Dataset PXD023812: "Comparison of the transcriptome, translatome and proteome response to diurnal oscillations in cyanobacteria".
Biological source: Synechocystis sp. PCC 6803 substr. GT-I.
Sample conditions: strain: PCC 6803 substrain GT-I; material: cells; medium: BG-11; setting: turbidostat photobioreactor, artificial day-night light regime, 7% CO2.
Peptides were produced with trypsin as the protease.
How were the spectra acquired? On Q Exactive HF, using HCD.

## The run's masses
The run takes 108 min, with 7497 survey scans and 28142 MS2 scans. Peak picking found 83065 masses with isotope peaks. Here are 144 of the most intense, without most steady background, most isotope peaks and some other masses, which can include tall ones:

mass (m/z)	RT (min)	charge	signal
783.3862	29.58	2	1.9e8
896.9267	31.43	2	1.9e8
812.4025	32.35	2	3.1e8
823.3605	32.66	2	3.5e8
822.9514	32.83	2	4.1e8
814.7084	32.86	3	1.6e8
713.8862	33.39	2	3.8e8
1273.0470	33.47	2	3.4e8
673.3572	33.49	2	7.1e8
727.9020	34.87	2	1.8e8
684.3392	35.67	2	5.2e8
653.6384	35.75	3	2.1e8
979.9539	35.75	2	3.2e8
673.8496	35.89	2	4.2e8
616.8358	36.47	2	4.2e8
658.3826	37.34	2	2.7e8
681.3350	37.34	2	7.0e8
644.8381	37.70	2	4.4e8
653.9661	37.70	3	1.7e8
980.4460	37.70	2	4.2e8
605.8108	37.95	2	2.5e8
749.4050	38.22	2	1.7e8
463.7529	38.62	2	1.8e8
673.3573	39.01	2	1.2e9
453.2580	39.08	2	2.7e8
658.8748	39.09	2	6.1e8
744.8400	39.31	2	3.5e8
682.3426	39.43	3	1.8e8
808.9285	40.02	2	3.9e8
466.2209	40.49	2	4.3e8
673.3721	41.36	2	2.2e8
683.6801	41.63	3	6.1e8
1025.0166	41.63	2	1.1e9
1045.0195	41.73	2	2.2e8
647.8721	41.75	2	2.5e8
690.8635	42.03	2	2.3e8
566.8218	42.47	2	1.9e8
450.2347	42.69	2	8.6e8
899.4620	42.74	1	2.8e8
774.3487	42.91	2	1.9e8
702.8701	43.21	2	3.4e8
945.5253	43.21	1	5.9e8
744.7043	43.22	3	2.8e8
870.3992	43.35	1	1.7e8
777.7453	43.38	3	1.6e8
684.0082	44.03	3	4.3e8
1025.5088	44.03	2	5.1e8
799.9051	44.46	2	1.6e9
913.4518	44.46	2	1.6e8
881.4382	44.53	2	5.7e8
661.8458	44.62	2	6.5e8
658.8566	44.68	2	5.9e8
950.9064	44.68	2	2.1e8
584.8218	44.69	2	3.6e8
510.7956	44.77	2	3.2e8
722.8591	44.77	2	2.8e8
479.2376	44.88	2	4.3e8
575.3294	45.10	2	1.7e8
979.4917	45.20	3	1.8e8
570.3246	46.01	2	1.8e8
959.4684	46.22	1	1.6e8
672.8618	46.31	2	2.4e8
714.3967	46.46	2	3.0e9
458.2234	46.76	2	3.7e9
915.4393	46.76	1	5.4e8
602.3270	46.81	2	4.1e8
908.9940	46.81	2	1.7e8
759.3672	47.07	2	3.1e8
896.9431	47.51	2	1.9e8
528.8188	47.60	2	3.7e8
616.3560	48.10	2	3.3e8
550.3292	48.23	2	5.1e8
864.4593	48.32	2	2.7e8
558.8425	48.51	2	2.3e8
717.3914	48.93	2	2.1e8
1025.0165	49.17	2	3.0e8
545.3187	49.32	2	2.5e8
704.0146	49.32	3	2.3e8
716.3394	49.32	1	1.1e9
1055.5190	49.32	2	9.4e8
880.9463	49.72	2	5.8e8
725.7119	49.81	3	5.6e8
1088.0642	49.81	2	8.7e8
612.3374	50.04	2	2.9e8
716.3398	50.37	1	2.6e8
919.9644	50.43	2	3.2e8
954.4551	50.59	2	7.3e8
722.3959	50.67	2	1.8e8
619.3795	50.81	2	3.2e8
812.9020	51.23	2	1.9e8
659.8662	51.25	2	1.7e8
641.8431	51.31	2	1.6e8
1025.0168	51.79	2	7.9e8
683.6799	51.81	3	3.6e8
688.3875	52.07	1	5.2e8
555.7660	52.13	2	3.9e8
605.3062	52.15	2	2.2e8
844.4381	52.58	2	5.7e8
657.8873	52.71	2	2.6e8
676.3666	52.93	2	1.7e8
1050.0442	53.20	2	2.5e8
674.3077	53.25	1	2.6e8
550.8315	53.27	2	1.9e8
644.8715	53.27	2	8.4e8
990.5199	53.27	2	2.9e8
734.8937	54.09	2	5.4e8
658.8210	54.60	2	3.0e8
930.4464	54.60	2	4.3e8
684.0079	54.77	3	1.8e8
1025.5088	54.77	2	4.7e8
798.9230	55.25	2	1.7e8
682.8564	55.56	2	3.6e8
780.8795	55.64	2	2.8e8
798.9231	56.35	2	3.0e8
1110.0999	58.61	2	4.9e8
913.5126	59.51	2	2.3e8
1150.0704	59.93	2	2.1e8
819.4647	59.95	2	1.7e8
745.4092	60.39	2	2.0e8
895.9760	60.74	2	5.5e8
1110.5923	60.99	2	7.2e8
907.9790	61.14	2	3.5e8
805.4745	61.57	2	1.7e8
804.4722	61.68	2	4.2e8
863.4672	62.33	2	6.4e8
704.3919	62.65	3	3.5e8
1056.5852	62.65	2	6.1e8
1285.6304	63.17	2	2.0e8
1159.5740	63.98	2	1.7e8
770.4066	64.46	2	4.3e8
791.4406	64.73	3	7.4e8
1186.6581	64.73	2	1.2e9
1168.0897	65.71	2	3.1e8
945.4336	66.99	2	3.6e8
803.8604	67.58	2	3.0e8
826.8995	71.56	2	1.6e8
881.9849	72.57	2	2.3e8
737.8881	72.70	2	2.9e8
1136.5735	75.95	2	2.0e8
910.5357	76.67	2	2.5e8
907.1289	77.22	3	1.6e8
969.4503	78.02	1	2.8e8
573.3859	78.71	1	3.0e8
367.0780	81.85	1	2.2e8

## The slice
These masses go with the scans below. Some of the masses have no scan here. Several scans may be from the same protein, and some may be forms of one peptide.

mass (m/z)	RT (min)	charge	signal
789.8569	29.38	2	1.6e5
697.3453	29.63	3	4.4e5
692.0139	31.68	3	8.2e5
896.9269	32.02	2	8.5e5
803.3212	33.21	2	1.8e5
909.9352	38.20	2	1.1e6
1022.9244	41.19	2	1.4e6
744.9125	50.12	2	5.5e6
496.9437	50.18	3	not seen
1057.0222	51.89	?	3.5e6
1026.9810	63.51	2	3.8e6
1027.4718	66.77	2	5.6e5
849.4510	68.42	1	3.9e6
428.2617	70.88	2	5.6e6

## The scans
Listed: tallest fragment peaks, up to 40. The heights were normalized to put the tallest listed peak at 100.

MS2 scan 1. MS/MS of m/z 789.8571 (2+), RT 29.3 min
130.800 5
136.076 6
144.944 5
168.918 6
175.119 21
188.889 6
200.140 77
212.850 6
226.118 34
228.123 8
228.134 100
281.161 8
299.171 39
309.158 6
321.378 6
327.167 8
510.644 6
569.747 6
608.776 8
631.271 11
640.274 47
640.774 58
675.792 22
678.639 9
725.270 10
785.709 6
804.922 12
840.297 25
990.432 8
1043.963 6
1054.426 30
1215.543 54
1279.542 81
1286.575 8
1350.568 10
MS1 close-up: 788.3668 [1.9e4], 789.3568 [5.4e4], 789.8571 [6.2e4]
What each peak is: y1 = 175.119; y5 = 725.270; y6 = 840.297; y8 = 1054.426; y10 = 1279.542; y10^2 = 640.274; y11 = 1350.568; y11^2 = 675.792; b2 = 228.134; b3 = 299.171; y8-CH4SO = 990.432; y10-CH4SO = 1215.543; y10-H2O^2 = 631.271; y11-CH4SO = 1286.575; b3-H2O = 281.161; a2 = 200.140; internal PQ = 226.118; internal PQT-H2O = 309.158; internal PQT = 327.167; y10^2 iso1 = 640.774
Proposed peptides:
1) NIAPQTIDQM[+15.9949]C[+57.0215]DR selected as M+1	0.99
Protein: UvrABC system protein A (uvrA, P73412)

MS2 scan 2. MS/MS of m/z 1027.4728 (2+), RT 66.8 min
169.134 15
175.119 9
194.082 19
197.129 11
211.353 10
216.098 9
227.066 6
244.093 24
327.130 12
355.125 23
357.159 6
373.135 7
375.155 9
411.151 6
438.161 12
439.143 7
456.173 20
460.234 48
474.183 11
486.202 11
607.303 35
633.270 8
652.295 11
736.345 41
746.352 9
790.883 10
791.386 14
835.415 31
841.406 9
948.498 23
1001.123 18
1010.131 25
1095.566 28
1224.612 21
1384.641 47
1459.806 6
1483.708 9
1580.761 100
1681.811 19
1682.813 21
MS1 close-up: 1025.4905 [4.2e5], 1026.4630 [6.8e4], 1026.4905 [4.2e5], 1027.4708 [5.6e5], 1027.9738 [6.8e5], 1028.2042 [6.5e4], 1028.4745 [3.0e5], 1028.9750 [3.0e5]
What each peak is: y1 = 175.119; y4 = 460.234; y5 = 607.303; y6 = 736.345; y7 = 835.415; y8 = 948.498; y9 = 1095.566; y10 = 1224.612; y11 = 1384.641; y12 = 1483.708; y13 = 1580.761; y13^2 = 790.883; y14 = 1681.811; y14^2 = 841.406; b3 = 373.135; b4 = 474.183; b2-H2O = 227.066; b3-H2O = 355.125; b4-H2O = 456.173; b6-H2O = 652.295; internal PV-CO = 169.134; internal PV = 197.129; internal N[+0.9840]Q-CO = 216.098; internal N[+0.9840]Q = 244.093; internal PVC[+57.0215] = 357.159; internal PVC[+57.0215]E = 486.202; internal PVC[+57.0215]EF = 633.270; internal PVC[+57.0215]EFL = 746.352; y13^2 iso1 = 791.386; y14 iso1 = 1682.813
Proposed peptides:
1) EN[+0.9840]QTPVC[+57.0215]EFLVEFPGMR	0.55
2) ENQ[+0.9840]TPVC[+57.0215]EFLVEFPGMR	0.45
The doubt is over which residue is modified.
Protein: Thylakoid-associated single-stranded DNA-binding protein slr1034 (slr1034, P73145)

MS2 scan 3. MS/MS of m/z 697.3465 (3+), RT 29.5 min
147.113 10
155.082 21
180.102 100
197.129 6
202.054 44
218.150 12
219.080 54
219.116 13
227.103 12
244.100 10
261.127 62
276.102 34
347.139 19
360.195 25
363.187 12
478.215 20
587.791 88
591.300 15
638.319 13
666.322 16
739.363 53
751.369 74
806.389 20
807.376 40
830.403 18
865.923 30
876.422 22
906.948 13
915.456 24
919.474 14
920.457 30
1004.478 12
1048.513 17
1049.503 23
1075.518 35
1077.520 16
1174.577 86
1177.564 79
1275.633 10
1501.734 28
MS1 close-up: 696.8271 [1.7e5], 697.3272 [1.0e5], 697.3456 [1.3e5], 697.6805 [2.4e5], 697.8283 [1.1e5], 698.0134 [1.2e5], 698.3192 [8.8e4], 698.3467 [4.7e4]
What each peak is: y1 = 147.113; y7 = 739.363; y8 = 876.422; y9 = 1004.478; y10 = 1075.518; y11 = 1174.577; y11^2 = 587.791; y12 = 1275.633; y12^2 = 638.319; y14 = 1501.734; y14^2 = 751.369; y16^2 = 830.403; y17^2 = 865.923; y18^2 = 915.456; b2 = 261.127; b3 = 360.195; y18-NH3^2 = 906.948; b2-CH4SO = 197.129; internal PE = 227.103
Proposed peptides:
1) IM[+15.9949]VAGTPETVAQHPSSYTGK	0.99
Protein: UvrABC system protein A (uvrA, P73412)
Apparently also in the isolation window: AM[+15.9949]GAEISELNSEK, 2+, precursor 697.83. Ions: b2 = 219.080; b3 = 276.102; b4 = 347.139; y3 = 363.187; y7 = 806.389; y8 = 919.474; y9 = 1048.513

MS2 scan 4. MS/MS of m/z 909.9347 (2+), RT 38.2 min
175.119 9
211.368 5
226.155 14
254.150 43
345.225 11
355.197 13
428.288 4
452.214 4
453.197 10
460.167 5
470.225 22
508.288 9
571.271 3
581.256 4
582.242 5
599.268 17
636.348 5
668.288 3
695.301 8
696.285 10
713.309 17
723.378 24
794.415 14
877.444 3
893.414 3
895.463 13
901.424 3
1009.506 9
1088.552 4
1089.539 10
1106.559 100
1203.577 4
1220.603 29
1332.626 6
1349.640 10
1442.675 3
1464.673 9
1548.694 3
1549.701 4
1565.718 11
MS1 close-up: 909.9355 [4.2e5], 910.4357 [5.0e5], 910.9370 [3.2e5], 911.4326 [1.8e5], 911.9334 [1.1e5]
What each peak is: y1 = 175.119; y3 = 345.225; y4 = 508.288; y5 = 636.348; y6 = 723.378; y7 = 794.415; y8 = 895.463; y9 = 1009.506; y10 = 1106.559; y11 = 1220.603; y12 = 1349.640; y13 = 1464.673; y14 = 1565.718; b2 = 254.150; b3 = 355.197; b4 = 470.225; b5 = 599.268; b6 = 713.309; y8-H2O = 877.444; y10-H2O = 1088.552; y10-NH3 = 1089.539; y11-NH3 = 1203.577; y12-NH3 = 1332.626; y14-NH3 = 1548.694; b4-H2O = 452.214; b4-NH3 = 453.197; b5-H2O = 581.256; b5-NH3 = 582.242; b6-H2O = 695.301; b6-NH3 = 696.285; a2 = 226.155; a5 = 571.271; precursor-NH3^2 = 901.424; internal NTDE = 460.167; y14-NH3 iso1 = 1549.701
Proposed peptides:
1) [+26.0157]-LNTDENPNTASQYGIR	0.50
Protein: Thioredoxin (trxA, P52231), if the peptide is right

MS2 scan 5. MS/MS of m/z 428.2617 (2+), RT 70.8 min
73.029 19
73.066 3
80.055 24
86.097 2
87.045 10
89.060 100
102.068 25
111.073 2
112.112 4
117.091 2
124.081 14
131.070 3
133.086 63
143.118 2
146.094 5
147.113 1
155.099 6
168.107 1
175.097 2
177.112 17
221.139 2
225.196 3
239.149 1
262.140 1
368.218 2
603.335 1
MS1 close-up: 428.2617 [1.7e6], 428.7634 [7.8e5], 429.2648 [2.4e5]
What each peak is: y1 = 147.113; y2 = 262.140; y5 = 603.335; b3 = 368.218; a1 = 112.112; a2 = 225.196; imm. L/I = 86.097
Proposed peptides:
1) [+26.0157]-ILDLLDK	0.20
2) [+26.0157]-IIDILDK	0.20
I/L variants: identical fragment masses.
Protein: UvrABC system protein A (uvrA, P73412), if the peptide is right

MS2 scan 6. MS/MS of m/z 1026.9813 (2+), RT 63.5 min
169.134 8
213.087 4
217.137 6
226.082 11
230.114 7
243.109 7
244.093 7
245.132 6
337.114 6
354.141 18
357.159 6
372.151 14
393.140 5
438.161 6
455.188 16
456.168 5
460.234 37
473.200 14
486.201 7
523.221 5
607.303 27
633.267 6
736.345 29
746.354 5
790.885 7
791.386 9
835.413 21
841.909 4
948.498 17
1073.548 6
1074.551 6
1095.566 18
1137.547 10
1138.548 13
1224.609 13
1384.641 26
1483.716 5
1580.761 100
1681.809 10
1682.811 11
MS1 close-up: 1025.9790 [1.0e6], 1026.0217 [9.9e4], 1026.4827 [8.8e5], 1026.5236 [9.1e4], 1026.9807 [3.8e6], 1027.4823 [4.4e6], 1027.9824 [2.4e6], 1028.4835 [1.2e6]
What each peak is: y4 = 460.234; y5 = 607.303; y6 = 736.345; y7 = 835.413; y8 = 948.498; y9 = 1095.566; y10 = 1224.609; y11 = 1384.641; y12 = 1483.716; y13 = 1580.761; y13^2 = 790.885; y14 = 1681.809; b2 = 244.093; b3 = 372.151; b4 = 473.200; b2-H2O = 226.082; b3-H2O = 354.141; b4-H2O = 455.188; b4-NH3 = 456.168; internal QT = 230.114; internal NQ = 243.109; internal PVC[+57.0215] = 357.159; internal PVC[+57.0215]E = 486.201; internal PVC[+57.0215]EF = 633.267; internal PVC[+57.0215]EFL = 746.354; y13^2 iso1 = 791.386; y14 iso1 = 1682.811
Proposed peptides:
1) ENQTPVC[+57.0215]EFLVEFPGMR	0.99
Protein: Thylakoid-associated single-stranded DNA-binding protein slr1034 (slr1034, P73145)

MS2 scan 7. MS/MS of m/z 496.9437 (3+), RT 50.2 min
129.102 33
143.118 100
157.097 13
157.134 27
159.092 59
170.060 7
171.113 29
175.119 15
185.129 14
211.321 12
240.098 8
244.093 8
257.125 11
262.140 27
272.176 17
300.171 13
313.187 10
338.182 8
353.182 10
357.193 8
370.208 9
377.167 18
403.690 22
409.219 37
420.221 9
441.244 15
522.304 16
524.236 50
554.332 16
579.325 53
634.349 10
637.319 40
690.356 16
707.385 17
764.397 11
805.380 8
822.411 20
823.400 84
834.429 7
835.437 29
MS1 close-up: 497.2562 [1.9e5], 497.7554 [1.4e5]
What each peak is: y1 = 175.119; y2 = 338.182; y3 = 409.219; y4 = 522.304; y5 = 579.325; y6 = 707.385; y7 = 822.411; b2 = 185.129; b3 = 313.187; b4 = 441.244; b5 = 554.332; y6-NH3 = 690.356; y7-NH3 = 805.380; a2 = 157.134; internal IQQ = 370.208
Proposed peptides:
1) AIQQLLDQGLAYR	0.99
Protein: Glutamate--tRNA ligase (gltX, Q55778)

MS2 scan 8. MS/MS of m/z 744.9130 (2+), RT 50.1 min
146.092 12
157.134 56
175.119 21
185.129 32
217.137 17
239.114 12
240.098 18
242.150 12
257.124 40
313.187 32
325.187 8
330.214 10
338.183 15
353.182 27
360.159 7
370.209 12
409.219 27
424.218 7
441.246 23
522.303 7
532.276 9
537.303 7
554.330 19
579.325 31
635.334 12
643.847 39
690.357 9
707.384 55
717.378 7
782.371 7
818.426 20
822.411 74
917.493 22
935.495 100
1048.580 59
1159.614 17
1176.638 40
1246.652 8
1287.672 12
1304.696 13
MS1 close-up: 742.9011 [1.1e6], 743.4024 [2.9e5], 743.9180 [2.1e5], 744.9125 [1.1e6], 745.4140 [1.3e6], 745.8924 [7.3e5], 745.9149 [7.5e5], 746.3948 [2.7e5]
Same neutral mass as scan 7, at another charge and at about the same time. Recurring here: scan 7's b5, y1, y2, y3, y4, y5, y6 and y7.
What each peak is: y1 = 175.119; y2 = 338.183; y3 = 409.219; y4 = 522.303; y5 = 579.325; y6 = 707.384; y7 = 822.411; y8 = 935.495; y9 = 1048.580; y10 = 1176.638; y11 = 1304.696; b2 = 185.129; b3 = 313.187; b4 = 441.246; b5 = 554.330; y6-NH3 = 690.357; y8-H2O = 917.493; y10-NH3 = 1159.614; y11-NH3 = 1287.672; y11-H2O^2 = 643.847; b4-NH3 = 424.218; b5-NH3 = 537.303; a2 = 157.134; internal IQ = 242.150; internal QQ = 257.124; internal IQQ = 370.209
Proposed peptides:
1) AIQQLLDQGLAYR	0.99
Protein: Glutamate--tRNA ligase (gltX, Q55778)

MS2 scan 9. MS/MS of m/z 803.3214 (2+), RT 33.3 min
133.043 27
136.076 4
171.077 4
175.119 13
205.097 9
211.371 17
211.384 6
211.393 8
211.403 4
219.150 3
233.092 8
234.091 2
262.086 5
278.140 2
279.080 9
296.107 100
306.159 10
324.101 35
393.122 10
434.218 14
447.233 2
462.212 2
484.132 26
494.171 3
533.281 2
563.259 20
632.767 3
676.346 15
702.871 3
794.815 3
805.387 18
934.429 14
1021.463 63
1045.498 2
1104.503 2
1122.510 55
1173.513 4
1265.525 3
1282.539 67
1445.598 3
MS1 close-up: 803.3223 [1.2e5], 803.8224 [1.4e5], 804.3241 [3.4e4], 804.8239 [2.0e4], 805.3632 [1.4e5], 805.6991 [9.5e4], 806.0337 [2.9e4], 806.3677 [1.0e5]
What each peak is: y1 = 175.119; y2 = 306.159; y3 = 434.218; y4 = 563.259; y5 = 676.346; y6 = 805.387; y7 = 934.429; y8 = 1021.463; y9 = 1122.510; y10 = 1282.539; y11 = 1445.598; b2 = 324.101; b3 = 484.132; y9-H2O = 1104.503; y10-NH3 = 1265.525; y10-H2O^2 = 632.767; a1 = 133.043; a2 = 296.107; precursor-NH3^2 = 794.815; internal C[+57.0215]T-CO = 234.091; internal C[+57.0215]T = 262.086; imm. Y = 136.076
Proposed peptides:
1) C[+57.0215]YC[+57.0215]TSEELEQMR	0.99
Protein: Glutamate--tRNA ligase (gltX, Q55778)

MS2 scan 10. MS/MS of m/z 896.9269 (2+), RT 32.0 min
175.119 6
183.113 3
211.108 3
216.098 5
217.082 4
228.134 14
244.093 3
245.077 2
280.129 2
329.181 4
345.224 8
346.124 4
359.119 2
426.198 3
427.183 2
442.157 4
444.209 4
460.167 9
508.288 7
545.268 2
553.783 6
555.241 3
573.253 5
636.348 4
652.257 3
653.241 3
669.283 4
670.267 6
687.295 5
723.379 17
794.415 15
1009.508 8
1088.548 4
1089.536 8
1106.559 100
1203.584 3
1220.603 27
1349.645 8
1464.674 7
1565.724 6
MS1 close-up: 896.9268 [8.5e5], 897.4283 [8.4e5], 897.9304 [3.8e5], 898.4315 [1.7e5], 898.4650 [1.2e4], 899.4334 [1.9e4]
What each peak is: y1 = 175.119; y3 = 345.224; y4 = 508.288; y5 = 636.348; y6 = 723.379; y7 = 794.415; y9 = 1009.508; y10 = 1106.559; y10^2 = 553.783; y11 = 1220.603; y12 = 1349.645; y13 = 1464.674; y14 = 1565.724; b2 = 228.134; b3 = 329.181; b4 = 444.209; b5 = 573.253; b6 = 687.295; y10-H2O = 1088.548; y10-NH3 = 1089.536; y10-NH3^2 = 545.268; y11-NH3 = 1203.584; b2-NH3 = 211.108; b4-H2O = 426.198; b4-NH3 = 427.183; b5-H2O = 555.241; b6-H2O = 669.283; b6-NH3 = 670.267; internal NT = 216.098; internal TD = 217.082; internal EN = 244.093; internal DE = 245.077; internal TDE = 346.124; internal DEN = 359.119; internal NTDE = 460.167
Proposed peptides:
1) LNTDENPNTASQYGIR	0.99
Protein: Thioredoxin (trxA, P52231)

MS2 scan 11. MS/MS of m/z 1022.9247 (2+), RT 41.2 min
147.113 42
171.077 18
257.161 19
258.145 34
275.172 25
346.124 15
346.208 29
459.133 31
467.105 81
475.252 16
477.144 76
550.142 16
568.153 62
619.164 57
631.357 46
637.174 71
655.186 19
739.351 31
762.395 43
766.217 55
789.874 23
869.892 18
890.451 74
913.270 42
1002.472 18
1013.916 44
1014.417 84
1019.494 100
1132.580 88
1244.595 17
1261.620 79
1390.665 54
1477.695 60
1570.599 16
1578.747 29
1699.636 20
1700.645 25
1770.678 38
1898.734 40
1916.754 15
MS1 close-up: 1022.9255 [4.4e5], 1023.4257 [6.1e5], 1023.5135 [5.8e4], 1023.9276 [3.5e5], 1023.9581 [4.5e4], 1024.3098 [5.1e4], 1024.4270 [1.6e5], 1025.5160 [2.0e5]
What each peak is: y1 = 147.113; y2 = 275.172; y3 = 346.208; y4 = 475.252; y5 = 631.357; y6 = 762.395; y7 = 890.451; y8 = 1019.494; y9 = 1132.580; y10 = 1261.620; y11 = 1390.665; y12 = 1477.695; y12^2 = 739.351; y13 = 1578.747; y13^2 = 789.874; y14^2 = 869.892; b3 = 467.105; b4 = 568.153; b5 = 655.186; b7 = 913.270; b12 = 1570.599; b13 = 1699.636; b14 = 1770.678; b15 = 1898.734; y2-H2O = 257.161; y2-NH3 = 258.145; y8-NH3 = 1002.472; y10-NH3 = 1244.595; b4-H2O = 550.142; b5-H2O = 637.174; b6-H2O = 766.217; precursor-H2O^2 = 1013.916; precursor-NH3^2 = 1014.417; internal SEE = 346.124; b13 iso1 = 1700.645
Proposed peptides:
1) C[+39.9949]YC[+57.0215]TSEELEQMREAQK	0.75
Protein: Glutamate--tRNA ligase (gltX, Q55778), if the peptide is right

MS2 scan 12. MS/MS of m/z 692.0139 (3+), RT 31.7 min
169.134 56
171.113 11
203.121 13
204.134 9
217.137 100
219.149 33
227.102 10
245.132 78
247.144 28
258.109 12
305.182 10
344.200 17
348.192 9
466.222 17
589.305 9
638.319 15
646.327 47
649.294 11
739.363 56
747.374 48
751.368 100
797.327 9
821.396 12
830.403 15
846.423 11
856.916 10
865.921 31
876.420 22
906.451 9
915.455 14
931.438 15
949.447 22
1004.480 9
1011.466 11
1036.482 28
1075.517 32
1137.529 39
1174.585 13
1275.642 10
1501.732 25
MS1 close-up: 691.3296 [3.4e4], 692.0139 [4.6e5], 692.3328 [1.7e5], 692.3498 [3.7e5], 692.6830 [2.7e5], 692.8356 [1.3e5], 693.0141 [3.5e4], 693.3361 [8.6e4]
Relative to scan 3, the neutral mass is about 16.00 Da lighter. The peaks in common include scan 3's y11, y12, y12^2, y14, y14^2, y16^2, y17^2 and y18^2. Shifted by that mass: that scan's b2 to 245.132, b3 to 344.200.
What each peak is: y2 = 204.134; y3 = 305.182; y7 = 739.363; y8 = 876.420; y9 = 1004.480; y10 = 1075.517; y11 = 1174.585; y12 = 1275.642; y12^2 = 638.319; y14 = 1501.732; y14^2 = 751.368; y16^2 = 830.403; y17^2 = 865.921; y18^2 = 915.455; b2 = 245.132; b3 = 344.200; y16-H2O^2 = 821.396; y17-H2O^2 = 856.916; y18-H2O^2 = 906.451; a2 = 217.137; internal VA = 171.113; internal PE = 227.102
Proposed peptides:
1) IMVAGTPETVAQHPSSYTGK	0.99
Protein: UvrABC system protein A (uvrA, P73412)

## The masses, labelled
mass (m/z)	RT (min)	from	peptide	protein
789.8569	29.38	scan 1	NIAPQTIDQM[+15.9949]C[+57.0215]DR selected as M+1	uvrA
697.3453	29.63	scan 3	IM[+15.9949]VAGTPETVAQHPSSYTGK	uvrA
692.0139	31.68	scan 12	IMVAGTPETVAQHPSSYTGK	uvrA
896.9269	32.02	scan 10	LNTDENPNTASQYGIR	trxA
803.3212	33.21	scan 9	C[+57.0215]YC[+57.0215]TSEELEQMR	gltX
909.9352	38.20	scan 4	[+26.0157]-LNTDENPNTASQYGIR (uncertain)	trxA, if the peptide is right
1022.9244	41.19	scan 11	C[+39.9949]YC[+57.0215]TSEELEQMREAQK (uncertain)	gltX, if the peptide is right
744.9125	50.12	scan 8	AIQQLLDQGLAYR	gltX
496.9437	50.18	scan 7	AIQQLLDQGLAYR	gltX
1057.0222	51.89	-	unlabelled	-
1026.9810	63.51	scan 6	ENQTPVC[+57.0215]EFLVEFPGMR	slr1034
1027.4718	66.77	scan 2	EN[+0.9840]QTPVC[+57.0215]EFLVEFPGMR (site uncertain)	slr1034
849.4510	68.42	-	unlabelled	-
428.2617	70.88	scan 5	[+26.0157]-ILDLLDK (only a guess)	uvrA, if the peptide is right

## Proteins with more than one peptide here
- Scans 1, 3 and 12: 2 peptides of UvrABC system protein A (uvrA, P73412). These scans cover residues 129-141 and 943-962 of its 970 residues. Scan 5 may belong here too.
- Scans 7, 8 and 9: 2 peptides of Glutamate--tRNA ligase (gltX, Q55778). These scans cover residues 85-109 of its 483 residues. Scan 11 may belong here too.